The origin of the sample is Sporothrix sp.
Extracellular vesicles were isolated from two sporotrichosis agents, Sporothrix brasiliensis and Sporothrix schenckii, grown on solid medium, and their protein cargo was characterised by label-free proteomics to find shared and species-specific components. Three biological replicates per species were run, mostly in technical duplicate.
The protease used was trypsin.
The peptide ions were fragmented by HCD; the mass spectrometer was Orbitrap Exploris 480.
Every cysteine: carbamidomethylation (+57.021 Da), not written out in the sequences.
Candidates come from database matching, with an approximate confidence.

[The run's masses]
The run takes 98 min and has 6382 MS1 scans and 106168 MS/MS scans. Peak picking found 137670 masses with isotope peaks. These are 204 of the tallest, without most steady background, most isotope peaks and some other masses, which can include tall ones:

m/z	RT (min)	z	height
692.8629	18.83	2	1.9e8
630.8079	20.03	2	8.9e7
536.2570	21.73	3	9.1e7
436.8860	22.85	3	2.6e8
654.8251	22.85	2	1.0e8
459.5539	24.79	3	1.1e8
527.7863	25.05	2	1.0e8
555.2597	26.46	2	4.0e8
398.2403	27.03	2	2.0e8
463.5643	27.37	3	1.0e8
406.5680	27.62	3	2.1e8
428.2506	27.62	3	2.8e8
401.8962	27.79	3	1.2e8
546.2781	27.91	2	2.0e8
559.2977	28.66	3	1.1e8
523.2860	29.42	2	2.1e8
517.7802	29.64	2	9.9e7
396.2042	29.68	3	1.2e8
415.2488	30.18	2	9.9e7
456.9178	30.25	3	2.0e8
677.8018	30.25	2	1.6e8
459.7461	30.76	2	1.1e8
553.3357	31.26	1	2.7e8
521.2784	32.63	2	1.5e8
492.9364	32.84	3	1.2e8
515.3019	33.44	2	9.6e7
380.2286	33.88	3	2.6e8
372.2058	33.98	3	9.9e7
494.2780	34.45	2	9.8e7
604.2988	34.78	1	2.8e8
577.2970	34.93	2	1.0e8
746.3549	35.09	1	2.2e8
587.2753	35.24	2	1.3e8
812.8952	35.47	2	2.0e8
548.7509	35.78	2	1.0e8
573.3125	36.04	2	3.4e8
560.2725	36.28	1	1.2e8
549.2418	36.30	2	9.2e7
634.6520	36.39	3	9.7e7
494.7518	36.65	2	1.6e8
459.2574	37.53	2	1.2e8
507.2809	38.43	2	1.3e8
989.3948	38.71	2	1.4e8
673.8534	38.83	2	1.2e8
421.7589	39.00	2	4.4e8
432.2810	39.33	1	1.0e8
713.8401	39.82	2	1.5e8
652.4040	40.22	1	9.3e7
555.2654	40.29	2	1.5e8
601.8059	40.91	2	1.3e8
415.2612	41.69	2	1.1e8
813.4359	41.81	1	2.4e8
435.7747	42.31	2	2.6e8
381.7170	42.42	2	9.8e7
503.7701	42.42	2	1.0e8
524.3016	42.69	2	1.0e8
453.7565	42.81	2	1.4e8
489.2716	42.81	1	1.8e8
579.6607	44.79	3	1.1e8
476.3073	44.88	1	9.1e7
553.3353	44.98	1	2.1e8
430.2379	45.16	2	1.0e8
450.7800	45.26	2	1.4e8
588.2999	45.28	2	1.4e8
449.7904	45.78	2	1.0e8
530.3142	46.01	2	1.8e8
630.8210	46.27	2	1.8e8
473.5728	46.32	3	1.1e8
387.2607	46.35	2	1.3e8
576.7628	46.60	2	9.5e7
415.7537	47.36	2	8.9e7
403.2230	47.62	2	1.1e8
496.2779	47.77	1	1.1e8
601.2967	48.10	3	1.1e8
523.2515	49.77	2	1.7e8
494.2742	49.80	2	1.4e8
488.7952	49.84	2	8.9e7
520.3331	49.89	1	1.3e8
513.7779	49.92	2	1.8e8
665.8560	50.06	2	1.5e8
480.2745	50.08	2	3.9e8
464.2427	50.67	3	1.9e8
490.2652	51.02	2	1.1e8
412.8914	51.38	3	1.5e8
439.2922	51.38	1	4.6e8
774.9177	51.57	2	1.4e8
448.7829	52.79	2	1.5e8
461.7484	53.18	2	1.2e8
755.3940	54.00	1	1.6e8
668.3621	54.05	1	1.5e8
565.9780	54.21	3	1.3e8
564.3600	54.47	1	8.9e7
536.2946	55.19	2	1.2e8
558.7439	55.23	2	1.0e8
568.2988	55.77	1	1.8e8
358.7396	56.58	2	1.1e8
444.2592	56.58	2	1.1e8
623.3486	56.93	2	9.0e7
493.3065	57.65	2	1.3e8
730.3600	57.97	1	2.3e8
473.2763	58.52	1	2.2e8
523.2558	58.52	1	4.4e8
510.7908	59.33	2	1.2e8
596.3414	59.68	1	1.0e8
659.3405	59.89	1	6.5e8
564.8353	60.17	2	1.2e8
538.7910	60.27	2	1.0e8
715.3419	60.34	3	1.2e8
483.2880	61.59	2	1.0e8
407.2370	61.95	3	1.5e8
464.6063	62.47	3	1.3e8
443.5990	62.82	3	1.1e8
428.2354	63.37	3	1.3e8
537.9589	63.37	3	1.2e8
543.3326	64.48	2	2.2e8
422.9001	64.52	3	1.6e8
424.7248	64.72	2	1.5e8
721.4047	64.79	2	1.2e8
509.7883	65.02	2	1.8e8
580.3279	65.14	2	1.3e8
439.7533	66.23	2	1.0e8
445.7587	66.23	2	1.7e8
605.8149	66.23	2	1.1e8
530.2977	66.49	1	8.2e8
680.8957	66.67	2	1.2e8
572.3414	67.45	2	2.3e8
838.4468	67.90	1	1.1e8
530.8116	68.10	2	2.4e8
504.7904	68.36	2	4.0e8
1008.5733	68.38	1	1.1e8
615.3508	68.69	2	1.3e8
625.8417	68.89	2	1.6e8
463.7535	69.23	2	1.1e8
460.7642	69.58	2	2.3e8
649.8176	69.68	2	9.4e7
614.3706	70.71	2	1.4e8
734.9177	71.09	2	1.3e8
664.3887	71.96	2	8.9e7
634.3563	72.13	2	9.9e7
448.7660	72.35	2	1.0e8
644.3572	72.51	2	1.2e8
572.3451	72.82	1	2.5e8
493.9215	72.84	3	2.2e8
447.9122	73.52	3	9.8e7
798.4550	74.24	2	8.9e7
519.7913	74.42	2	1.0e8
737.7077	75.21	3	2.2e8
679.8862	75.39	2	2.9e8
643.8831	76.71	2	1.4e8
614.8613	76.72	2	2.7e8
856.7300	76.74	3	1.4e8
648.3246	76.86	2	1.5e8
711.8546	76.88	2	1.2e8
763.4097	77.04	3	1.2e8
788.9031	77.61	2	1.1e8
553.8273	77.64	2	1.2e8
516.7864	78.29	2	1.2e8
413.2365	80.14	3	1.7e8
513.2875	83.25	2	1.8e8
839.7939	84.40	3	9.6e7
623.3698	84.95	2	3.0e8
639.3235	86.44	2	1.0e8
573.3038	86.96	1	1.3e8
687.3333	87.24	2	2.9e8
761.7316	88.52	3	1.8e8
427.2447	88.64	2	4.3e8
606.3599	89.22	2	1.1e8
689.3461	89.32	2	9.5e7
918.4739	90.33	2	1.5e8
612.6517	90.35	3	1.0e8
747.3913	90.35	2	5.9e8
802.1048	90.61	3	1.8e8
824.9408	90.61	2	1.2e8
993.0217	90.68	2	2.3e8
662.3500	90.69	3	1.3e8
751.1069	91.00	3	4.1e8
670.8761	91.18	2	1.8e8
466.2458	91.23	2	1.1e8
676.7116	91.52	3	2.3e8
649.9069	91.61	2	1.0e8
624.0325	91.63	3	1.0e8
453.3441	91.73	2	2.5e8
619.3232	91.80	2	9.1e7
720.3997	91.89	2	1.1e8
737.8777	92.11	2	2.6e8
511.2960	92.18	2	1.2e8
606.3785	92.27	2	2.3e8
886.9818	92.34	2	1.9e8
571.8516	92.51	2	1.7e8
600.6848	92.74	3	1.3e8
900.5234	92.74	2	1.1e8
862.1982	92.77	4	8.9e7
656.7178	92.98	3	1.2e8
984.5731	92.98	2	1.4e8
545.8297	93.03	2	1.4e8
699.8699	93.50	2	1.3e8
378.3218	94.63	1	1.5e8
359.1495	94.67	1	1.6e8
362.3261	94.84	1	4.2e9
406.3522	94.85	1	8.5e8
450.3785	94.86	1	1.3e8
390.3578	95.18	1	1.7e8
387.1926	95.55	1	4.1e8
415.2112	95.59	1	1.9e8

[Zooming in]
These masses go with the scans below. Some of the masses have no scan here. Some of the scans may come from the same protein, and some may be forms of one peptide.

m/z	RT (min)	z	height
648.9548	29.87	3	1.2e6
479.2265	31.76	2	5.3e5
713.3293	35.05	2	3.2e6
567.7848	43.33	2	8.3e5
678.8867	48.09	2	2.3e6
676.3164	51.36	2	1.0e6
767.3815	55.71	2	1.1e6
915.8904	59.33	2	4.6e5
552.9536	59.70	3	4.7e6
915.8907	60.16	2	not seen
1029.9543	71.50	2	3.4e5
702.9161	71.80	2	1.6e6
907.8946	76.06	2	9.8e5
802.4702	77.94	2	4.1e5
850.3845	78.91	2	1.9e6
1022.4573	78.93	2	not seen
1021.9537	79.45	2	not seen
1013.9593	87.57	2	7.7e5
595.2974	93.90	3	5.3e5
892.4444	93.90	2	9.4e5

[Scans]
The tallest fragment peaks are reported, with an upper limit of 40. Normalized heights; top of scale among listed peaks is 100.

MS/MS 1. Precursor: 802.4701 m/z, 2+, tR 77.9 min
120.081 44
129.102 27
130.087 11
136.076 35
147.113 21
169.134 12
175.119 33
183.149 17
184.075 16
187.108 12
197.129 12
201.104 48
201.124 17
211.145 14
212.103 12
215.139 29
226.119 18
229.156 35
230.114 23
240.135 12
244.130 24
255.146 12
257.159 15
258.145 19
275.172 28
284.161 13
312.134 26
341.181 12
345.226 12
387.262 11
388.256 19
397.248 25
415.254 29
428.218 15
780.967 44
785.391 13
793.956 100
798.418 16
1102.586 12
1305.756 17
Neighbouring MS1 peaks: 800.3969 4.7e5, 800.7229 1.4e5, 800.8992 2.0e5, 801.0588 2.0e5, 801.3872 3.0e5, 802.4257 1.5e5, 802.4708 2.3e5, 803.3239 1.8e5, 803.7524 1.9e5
What each peak is: 175.119 (y1), 255.146 (y2-NH3), 793.956 (precursor-NH3^2), 798.418 (y7), 1305.756 (y12)
Ranked matches:
* [Carbamyl]-RVPLIAIPTEQAPR | 40%
* SITLSRKASLIEASK | 15%
More than one peptide fits the precursor and some of the fragments.
Protein: Translational repressor (SSD1, A0ABP0BQH9, Sporothrix eucalyptigena), if the peptide is right

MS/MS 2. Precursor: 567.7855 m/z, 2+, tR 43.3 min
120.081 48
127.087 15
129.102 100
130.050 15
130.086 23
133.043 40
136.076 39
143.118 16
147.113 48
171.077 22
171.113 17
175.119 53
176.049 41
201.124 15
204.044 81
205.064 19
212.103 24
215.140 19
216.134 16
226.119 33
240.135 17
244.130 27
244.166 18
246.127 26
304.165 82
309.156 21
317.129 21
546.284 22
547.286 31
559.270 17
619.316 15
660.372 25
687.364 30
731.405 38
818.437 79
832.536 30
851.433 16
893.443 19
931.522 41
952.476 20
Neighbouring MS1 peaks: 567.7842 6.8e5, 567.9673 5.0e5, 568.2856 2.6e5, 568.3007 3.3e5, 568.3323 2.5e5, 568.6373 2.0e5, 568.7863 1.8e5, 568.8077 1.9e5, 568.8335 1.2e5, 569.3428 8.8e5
What each peak is: 133.043 (immonium C(cam)), 175.119 (y1), 176.049 (a1), 204.044 (b1), 304.165 (y2), 317.129 (b2), 547.286 (y4), 559.270 (precursor-NH3^2), 660.372 (y5), 731.405 (y6), 818.437 (y7), 931.522 (y8)
Ranked matches:
* [Carbamyl]-CLSALKDER | 90%
Protein: 6-phosphogluconate dehydrogenase, decarboxylating (GND1, A0ABP0C6B0, Sporothrix eucalyptigena)

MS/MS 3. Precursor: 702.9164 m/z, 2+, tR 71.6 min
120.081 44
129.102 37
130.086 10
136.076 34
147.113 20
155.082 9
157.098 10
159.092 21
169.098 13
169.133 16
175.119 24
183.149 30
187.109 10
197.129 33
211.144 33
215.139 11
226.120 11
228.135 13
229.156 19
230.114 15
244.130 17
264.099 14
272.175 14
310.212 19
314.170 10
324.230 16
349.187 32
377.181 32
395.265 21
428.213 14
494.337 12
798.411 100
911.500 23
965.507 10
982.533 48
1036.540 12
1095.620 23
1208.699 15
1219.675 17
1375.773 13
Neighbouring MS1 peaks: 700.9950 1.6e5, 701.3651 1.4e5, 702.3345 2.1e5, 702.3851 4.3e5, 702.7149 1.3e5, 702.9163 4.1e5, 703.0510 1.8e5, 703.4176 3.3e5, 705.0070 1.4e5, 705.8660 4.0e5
What each peak is: 169.133 (a2), 175.119 (y1), 197.129 (b2), 272.175 (y2), 310.212 (b3), 324.230 (int(PLI)), 395.265 (int(PLIA)), 494.337 (b5), 798.411 (y7), 911.500 (y8), 965.507 (y9-NH3), 982.533 (y9), 1095.620 (y10), 1208.699 (y11)
Ranked matches:
* VPLIAIPTEQAPR | 99%
Protein: Translational repressor (SSD1, A0ABP0BQH9, Sporothrix eucalyptigena)

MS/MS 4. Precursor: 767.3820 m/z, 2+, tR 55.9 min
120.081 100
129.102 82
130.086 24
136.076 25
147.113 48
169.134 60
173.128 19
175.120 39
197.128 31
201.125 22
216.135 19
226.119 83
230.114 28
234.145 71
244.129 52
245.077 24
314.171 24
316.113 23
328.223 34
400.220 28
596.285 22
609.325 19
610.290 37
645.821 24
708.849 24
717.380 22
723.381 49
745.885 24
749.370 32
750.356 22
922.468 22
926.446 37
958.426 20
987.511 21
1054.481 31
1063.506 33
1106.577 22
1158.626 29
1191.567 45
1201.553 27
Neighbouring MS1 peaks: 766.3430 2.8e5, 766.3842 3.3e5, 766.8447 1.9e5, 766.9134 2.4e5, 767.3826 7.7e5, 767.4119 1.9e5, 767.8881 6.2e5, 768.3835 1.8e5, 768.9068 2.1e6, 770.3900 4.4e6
What each peak is: 120.081 (immonium F), 129.102 (y1-H2O), 130.086 (y1-NH3), 147.113 (y1), 216.135 (a2), 226.119 (b2-H2O), 234.145 (y2), 244.129 (b2), 400.220 (b4), 596.285 (y11^2), 609.325 (y5), 645.821 (y12^2), 926.446 (y8), 1054.481 (b10), 1063.506 (y9), 1191.567 (y11), 1201.553 (b11)
Ranked matches:
* [Carbamyl]-SIVGAHSTEEFVSK | 85%
Protein: 6-phosphogluconate dehydrogenase, decarboxylating (GND1, A0ABP0C6B0, Sporothrix eucalyptigena)

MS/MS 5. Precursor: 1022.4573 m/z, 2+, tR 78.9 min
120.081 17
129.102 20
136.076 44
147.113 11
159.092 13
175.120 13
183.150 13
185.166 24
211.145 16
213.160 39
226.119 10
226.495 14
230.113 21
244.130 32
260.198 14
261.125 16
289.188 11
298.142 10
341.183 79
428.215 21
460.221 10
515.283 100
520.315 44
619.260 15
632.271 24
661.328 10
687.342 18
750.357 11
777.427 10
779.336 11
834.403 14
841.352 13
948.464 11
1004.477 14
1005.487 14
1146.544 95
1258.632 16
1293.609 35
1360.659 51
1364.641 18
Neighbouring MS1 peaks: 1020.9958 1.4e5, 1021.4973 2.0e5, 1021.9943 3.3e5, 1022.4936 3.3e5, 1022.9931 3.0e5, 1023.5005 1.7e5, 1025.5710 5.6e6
What each peak is: 129.102 (y1-H2O), 136.076 (immonium Y), 147.113 (y1), 159.092 (immonium W), 260.198 (y2), 520.315 (y4), 619.260 (b6-CH4SO), 777.427 (y6), 1004.477 (y8-NH3), 1005.487 (y8-NH3 iso1), 1360.659 (y12)
Ranked matches:
* YGPSMM[Oxidation]PGGQEDAWPYIK at M+1 | 70%
* YGPSM[Oxidation]MPGGQEDAWPYIK at M+1 | 20%
Localization is not certain.
Protein: 6-phosphogluconate dehydrogenase, decarboxylating (GND1, A0ABP0C6B0, Sporothrix eucalyptigena)

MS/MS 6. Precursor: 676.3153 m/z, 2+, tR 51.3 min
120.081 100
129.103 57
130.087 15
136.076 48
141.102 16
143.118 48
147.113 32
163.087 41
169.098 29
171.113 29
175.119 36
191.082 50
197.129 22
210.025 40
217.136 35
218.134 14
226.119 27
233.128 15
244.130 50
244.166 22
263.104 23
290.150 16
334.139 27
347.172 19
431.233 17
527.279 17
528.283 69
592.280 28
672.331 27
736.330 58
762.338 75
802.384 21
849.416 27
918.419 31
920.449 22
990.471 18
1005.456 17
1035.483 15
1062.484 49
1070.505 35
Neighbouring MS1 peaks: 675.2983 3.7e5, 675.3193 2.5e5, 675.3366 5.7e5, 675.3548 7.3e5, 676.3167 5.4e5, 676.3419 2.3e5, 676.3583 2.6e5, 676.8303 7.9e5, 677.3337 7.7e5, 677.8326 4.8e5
What each peak is: 120.081 (immonium F), 163.087 (a1), 175.119 (y1), 191.082 (b1), 226.119 (int(VGS-H2O)), 244.130 (int(VGS)), 290.150 (b2), 347.172 (b3), 762.338 (y8), 1005.456 (y11), 1062.484 (y12)
Ranked matches:
* [Carbamyl]-FVGSGVSGGEEGAR | 40%
Protein: 6-phosphogluconate dehydrogenase, decarboxylating (GND1, A0ABP0C6B0, Sporothrix eucalyptigena), if the peptide is right

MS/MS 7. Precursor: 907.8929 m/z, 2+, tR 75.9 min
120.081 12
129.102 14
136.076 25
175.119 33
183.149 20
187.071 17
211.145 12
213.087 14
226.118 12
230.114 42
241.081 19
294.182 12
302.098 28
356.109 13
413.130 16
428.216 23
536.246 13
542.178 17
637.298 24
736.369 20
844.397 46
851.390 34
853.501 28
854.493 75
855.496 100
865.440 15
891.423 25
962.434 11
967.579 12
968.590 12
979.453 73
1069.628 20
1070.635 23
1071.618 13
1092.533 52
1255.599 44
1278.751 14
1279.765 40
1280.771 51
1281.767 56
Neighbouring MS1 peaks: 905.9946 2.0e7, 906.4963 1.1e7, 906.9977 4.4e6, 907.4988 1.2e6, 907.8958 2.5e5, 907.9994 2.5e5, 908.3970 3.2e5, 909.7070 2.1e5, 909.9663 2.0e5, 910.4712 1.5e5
What each peak is: 136.076 (immonium Y), 175.119 (y1), 241.081 (b2-H2O), 302.098 (int(EDG)), 356.109 (b3-H2O), 413.130 (b4-H2O), 536.246 (y4), 542.178 (b5-H2O), 637.298 (y5), 736.369 (y6), 851.390 (y7), 962.434 (y8-NH3), 979.453 (y8), 1092.533 (y9), 1255.599 (y10)
Ranked matches:
* EEDGEYIQDVTEMTR | 99%
Protein: Translational repressor (SSD1, A0ABP0BQH9, Sporothrix eucalyptigena)

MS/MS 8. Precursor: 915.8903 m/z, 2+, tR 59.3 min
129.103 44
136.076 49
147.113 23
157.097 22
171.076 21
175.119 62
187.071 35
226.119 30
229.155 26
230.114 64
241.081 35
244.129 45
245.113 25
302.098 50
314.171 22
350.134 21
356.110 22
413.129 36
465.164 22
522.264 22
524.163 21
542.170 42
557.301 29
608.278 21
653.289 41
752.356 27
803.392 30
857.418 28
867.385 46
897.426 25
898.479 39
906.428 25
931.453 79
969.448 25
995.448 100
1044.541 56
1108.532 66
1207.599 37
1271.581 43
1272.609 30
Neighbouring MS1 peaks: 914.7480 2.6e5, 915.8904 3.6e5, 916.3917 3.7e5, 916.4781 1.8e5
Relative to scan 7, this peptide measures about 15.99 Da heavier. The peaks in common include scan 7's y1. Shifted by that mass: that scan's y5 to 653.289, y6 to 752.356, y7 to 867.385, y8 to 995.448, y9 to 1108.532.
What each peak is: 136.076 (immonium Y), 175.119 (y1), 241.081 (b2-H2O), 302.098 (int(EDG)), 350.134 (int(GEY)), 356.110 (b3-H2O), 413.129 (b4-H2O), 542.170 (b5-H2O), 653.289 (y5), 752.356 (y6), 803.392 (y7-CH4SO), 867.385 (y7), 995.448 (y8), 1108.532 (y9), 1207.599 (y10-CH4SO), 1271.581 (y10)
Ranked matches:
* EEDGEYIQDVTEM[Oxidation]TR | 99%
Protein: Translational repressor (SSD1, A0ABP0BQH9, Sporothrix eucalyptigena)

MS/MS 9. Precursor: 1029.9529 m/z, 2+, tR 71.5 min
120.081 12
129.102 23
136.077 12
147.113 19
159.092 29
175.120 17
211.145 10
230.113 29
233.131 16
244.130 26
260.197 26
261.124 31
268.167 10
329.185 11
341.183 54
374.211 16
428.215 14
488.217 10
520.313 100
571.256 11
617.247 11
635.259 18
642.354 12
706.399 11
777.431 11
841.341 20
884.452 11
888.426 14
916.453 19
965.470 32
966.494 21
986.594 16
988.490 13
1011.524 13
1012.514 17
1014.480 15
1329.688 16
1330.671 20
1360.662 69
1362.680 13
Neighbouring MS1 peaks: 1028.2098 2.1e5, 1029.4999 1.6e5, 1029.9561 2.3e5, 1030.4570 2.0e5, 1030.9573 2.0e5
What each peak is: 129.102 (y1-H2O), 136.077 (immonium Y), 147.113 (y1), 159.092 (immonium W), 260.197 (y2), 374.211 (int(PYI)), 488.217 (b5-CH4SO), 520.313 (y4), 706.399 (y5), 777.431 (y6), 1360.662 (y12)
Ranked matches:
* YGPSM[Oxidation]M[Oxidation]PGGQEDAWPYIK | 90%
Protein: 6-phosphogluconate dehydrogenase, decarboxylating (GND1, A0ABP0C6B0, Sporothrix eucalyptigena)

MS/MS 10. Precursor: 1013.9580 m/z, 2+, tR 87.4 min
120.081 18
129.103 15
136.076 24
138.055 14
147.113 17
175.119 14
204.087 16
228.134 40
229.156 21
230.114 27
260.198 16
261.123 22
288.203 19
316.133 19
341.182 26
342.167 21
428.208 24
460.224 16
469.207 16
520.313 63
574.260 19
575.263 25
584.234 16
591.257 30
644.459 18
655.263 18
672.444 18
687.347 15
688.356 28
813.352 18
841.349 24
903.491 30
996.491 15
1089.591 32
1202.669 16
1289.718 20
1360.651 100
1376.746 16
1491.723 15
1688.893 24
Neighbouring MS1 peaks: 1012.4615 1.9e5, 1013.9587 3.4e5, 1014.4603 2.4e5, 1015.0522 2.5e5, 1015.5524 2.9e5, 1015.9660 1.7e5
Compared with scan 9, this peptide measures about 31.99 Da lighter. The peaks in common include that scan's y1, y2, y4 and y12.
What each peak is: 129.103 (y1-H2O), 136.076 (immonium Y), 147.113 (y1), 260.198 (y2), 316.133 (int(PSM)), 469.207 (int(PGGQE)), 520.313 (y4), 584.234 (int(PGGQED)), 1360.651 (y12), 1491.723 (y13)
Ranked matches:
* YGPSMMPGGQEDAWPYIK | 90%
Protein: 6-phosphogluconate dehydrogenase, decarboxylating (GND1, A0ABP0C6B0, Sporothrix eucalyptigena)

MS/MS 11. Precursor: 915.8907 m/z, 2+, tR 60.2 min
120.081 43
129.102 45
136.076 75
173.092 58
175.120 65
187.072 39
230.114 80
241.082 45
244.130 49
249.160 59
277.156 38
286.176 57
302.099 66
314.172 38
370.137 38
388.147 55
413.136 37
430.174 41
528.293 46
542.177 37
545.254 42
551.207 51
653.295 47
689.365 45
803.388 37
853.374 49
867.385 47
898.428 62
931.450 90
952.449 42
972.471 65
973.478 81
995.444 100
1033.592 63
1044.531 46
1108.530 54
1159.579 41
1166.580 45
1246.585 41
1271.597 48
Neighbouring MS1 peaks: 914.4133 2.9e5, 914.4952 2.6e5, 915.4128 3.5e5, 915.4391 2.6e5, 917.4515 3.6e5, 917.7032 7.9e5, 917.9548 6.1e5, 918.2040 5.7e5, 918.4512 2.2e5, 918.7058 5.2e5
The same precursor as scan 8. Shared peaks include that scan's y1, y5, y7, y8, y9 and y10.
What each peak is: 136.076 (immonium Y), 175.120 (y1), 241.082 (b2-H2O), 302.099 (int(EDG)), 413.136 (b4-H2O), 542.177 (b5-H2O), 653.295 (y5), 803.388 (y7-CH4SO), 867.385 (y7), 931.450 (y8-CH4SO), 995.444 (y8), 1044.531 (y9-CH4SO), 1108.530 (y9), 1271.597 (y10)
Ranked matches:
* EEDGEYIQDVTEM[Oxidation]TR | 90%
Protein: Translational repressor (SSD1, A0ABP0BQH9, Sporothrix eucalyptigena)

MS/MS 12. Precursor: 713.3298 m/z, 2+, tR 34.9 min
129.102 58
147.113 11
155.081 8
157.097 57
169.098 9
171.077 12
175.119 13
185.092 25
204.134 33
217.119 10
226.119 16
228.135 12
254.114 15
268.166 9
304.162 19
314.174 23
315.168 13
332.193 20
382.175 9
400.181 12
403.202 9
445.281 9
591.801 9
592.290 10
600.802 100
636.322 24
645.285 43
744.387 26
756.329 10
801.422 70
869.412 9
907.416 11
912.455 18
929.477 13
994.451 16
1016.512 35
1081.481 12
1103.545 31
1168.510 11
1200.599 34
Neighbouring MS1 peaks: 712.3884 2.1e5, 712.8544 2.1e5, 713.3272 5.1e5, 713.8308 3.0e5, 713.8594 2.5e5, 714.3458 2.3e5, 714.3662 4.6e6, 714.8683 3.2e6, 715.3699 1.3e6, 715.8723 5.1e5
What each peak is: 129.102 (a2), 157.097 (b2), 175.119 (y1), 304.162 (y2), 645.285 (y5), 907.416 (y7), 994.451 (y8), 1081.481 (y9), 1168.510 (y10)
Ranked matches:
* GVTSSSYVPEDER | 99%
Protein: Translational repressor (SSD1, A0ABP0BQH9, Sporothrix eucalyptigena)

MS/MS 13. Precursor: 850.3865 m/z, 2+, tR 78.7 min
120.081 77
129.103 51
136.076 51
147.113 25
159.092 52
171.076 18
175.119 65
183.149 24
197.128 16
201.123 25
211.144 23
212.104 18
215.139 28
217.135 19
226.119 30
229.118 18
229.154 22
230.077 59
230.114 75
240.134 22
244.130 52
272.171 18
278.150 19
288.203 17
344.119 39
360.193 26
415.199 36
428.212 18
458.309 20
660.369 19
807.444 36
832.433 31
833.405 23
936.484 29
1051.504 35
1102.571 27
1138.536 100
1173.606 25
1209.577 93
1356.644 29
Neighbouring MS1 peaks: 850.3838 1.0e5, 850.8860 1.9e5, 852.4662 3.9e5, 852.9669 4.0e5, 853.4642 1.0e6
What each peak is: 120.081 (immonium F), 175.119 (y1), 230.077 (b2), 288.203 (y2), 344.119 (b3), 458.309 (y4), 660.369 (y6), 807.444 (y7), 936.484 (y8), 1051.504 (y9), 1138.536 (y10), 1209.577 (y11), 1356.644 (y12)
Ranked matches:
* DNNFASDEFSDAVLR | 99%
Protein: Translational repressor (SSD1, A0ABP0BQH9, Sporothrix eucalyptigena)

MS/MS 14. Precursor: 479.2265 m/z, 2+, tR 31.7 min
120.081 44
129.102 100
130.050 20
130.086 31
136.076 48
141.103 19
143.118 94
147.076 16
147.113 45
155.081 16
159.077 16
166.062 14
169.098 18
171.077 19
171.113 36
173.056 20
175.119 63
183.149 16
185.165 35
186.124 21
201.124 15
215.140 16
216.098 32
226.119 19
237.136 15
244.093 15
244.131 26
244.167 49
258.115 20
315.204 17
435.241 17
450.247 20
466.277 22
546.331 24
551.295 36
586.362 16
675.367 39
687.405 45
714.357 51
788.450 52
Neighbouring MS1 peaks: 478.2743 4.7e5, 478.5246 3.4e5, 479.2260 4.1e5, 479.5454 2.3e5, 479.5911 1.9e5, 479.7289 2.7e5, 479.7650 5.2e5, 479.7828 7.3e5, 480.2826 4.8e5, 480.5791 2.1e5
What each peak is: 120.081 (immonium F), 136.076 (immonium Y), 175.119 (y1), 216.098 (a2), 244.093 (b2), 450.247 (y3), 551.295 (y4), 714.357 (y5)
Ranked matches:
* NEYTFQR | 95%
Protein: DUF1237 domain protein (SEUCBS140593_001112, A0ABP0AVF9, Sporothrix eucalyptigena)

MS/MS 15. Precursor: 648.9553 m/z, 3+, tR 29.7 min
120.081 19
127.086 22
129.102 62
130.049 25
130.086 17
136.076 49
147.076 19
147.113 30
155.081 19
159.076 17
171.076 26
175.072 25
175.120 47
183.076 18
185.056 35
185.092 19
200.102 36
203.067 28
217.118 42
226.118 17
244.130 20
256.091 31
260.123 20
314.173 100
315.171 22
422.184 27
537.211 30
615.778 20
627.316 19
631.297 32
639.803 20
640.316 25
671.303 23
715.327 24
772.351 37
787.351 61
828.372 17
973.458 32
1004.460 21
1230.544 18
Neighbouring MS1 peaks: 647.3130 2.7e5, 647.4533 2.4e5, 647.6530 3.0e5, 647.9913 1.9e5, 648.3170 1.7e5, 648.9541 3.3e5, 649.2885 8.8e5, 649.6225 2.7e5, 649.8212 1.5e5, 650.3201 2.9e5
What each peak is: 175.072 (a2), 175.120 (y1), 185.056 (b2-H2O), 203.067 (b2), 256.091 (b3-H2O), 422.184 (y3), 537.211 (y4), 615.778 (y10^2), 671.303 (y11-NH3^2), 715.327 (y12^2), 772.351 (y13^2), 787.351 (y6), 973.458 (y8), 1230.544 (y10)
Ranked matches:
* DSAQNAQEQSVHIDSCR | 99%
Protein: Translational repressor (SSD1, A0ABP0BQH9, Sporothrix eucalyptigena)

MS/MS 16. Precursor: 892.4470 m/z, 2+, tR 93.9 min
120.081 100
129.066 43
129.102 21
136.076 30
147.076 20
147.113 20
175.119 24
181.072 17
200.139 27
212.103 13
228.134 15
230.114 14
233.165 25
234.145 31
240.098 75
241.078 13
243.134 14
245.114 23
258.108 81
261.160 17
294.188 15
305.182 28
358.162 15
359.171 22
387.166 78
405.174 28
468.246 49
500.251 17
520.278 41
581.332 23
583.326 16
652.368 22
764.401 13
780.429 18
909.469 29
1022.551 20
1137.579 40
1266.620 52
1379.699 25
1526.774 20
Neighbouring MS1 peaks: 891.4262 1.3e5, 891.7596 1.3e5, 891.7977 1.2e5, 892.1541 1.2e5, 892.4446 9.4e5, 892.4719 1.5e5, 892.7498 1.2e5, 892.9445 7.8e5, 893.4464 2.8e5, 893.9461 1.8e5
What each peak is: 120.081 (immonium F), 129.102 (y1-H2O), 136.076 (immonium Y), 147.113 (y1), 230.114 (a2), 233.165 (int(FL-CO)), 234.145 (y2), 240.098 (b2-H2O), 243.134 (int(LE)), 258.108 (b2), 261.160 (int(FL)), 305.182 (y3), 358.162 (int(LED)), 387.166 (b3-H2O), 405.174 (b3), 468.246 (y4), 500.251 (b4-H2O), 581.332 (y5), 652.368 (y6), 780.429 (y7), 909.469 (y8), 1022.551 (y9), 1137.579 (y10), 1266.620 (y11), 1379.699 (y12), 1526.774 (y13)
Ranked matches:
* EQFLEDLEQALYASK | 99%
Protein: 6-phosphogluconate dehydrogenase, decarboxylating (GND1, A0ABP0C6B0, Sporothrix eucalyptigena)

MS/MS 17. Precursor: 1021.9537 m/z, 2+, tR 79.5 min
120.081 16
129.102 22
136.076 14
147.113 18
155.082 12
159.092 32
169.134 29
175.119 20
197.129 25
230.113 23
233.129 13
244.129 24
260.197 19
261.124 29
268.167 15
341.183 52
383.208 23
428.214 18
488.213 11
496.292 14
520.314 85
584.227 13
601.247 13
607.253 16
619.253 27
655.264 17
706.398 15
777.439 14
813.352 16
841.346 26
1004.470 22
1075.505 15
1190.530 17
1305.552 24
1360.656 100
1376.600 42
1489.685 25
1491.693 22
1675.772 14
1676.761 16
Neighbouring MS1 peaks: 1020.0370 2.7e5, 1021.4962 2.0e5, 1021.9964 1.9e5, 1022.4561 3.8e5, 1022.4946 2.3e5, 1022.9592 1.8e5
Against scan 9, this peptide measures about 16.00 Da lighter. Shared peaks include scan 9's y1, y2, y4, y5 and y12.
What each peak is: 129.102 (y1-H2O), 136.076 (immonium Y), 147.113 (y1), 159.092 (immonium W), 260.197 (y2), 488.213 (b5-CH4SO), 520.314 (y4), 619.253 (b6-CH4SO), 706.398 (y5), 1004.470 (y8-NH3), 1360.656 (y12), 1491.693 (y13)
Ranked matches:
* YGPSM[Oxidation]MPGGQEDAWPYIK | 80%
* YGPSMM[Oxidation]PGGQEDAWPYIK | 5%
Localization is not certain.
Protein: 6-phosphogluconate dehydrogenase, decarboxylating (GND1, A0ABP0C6B0, Sporothrix eucalyptigena)

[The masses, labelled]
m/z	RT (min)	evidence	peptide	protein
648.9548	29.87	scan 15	DSAQNAQEQSVHIDSCR	SSD1
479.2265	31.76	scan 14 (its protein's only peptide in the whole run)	NEYTFQR	DUF1237 domain protein (A0ABP0AVF9) (rests on one peptide)
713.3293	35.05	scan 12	GVTSSSYVPEDER	SSD1
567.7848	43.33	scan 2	[Carbamyl]-CLSALKDER	GND1
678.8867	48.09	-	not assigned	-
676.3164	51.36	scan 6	[Carbamyl]-FVGSGVSGGEEGAR (only a guess)	GND1, if the peptide is right
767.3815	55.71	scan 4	[Carbamyl]-SIVGAHSTEEFVSK	GND1
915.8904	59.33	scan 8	EEDGEYIQDVTEM[Oxidation]TR	SSD1
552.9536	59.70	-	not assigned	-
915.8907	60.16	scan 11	EEDGEYIQDVTEM[Oxidation]TR	SSD1
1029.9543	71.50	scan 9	YGPSM[Oxidation]M[Oxidation]PGGQEDAWPYIK	GND1
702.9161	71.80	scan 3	VPLIAIPTEQAPR	SSD1
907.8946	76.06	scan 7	EEDGEYIQDVTEMTR	SSD1
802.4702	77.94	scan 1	[Carbamyl]-RVPLIAIPTEQAPR (only a guess)	SSD1, if the peptide is right
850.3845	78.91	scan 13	DNNFASDEFSDAVLR	SSD1
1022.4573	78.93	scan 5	YGPSMM[Oxidation]PGGQEDAWPYIK at M+1 (site uncertain)	GND1
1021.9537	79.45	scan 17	YGPSM[Oxidation]MPGGQEDAWPYIK (site uncertain)	GND1
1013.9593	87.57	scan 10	YGPSMMPGGQEDAWPYIK	GND1
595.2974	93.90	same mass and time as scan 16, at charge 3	EQFLEDLEQALYASK	GND1
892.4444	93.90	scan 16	EQFLEDLEQALYASK	GND1

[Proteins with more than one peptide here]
- Scans 2, 4, 5, 9, 10, 16 and 17: 4 peptides of 6-phosphogluconate dehydrogenase, decarboxylating (GND1, A0ABP0C6B0, Sporothrix eucalyptigena). These scans cover residues 53-66, 139-156, 290-298 and 319-333 of its 492 residues. Scan 6 may belong here too.
- Scans 3, 7, 8, 11, 12, 13 and 15: 5 peptides of Translational repressor (SSD1, A0ABP0BQH9, Sporothrix eucalyptigena). These scans cover residues 681-693, 745-759, 1138-1154, 1220-1232 and 1366-1380 of its 1406 residues. Scan 1 may belong here too.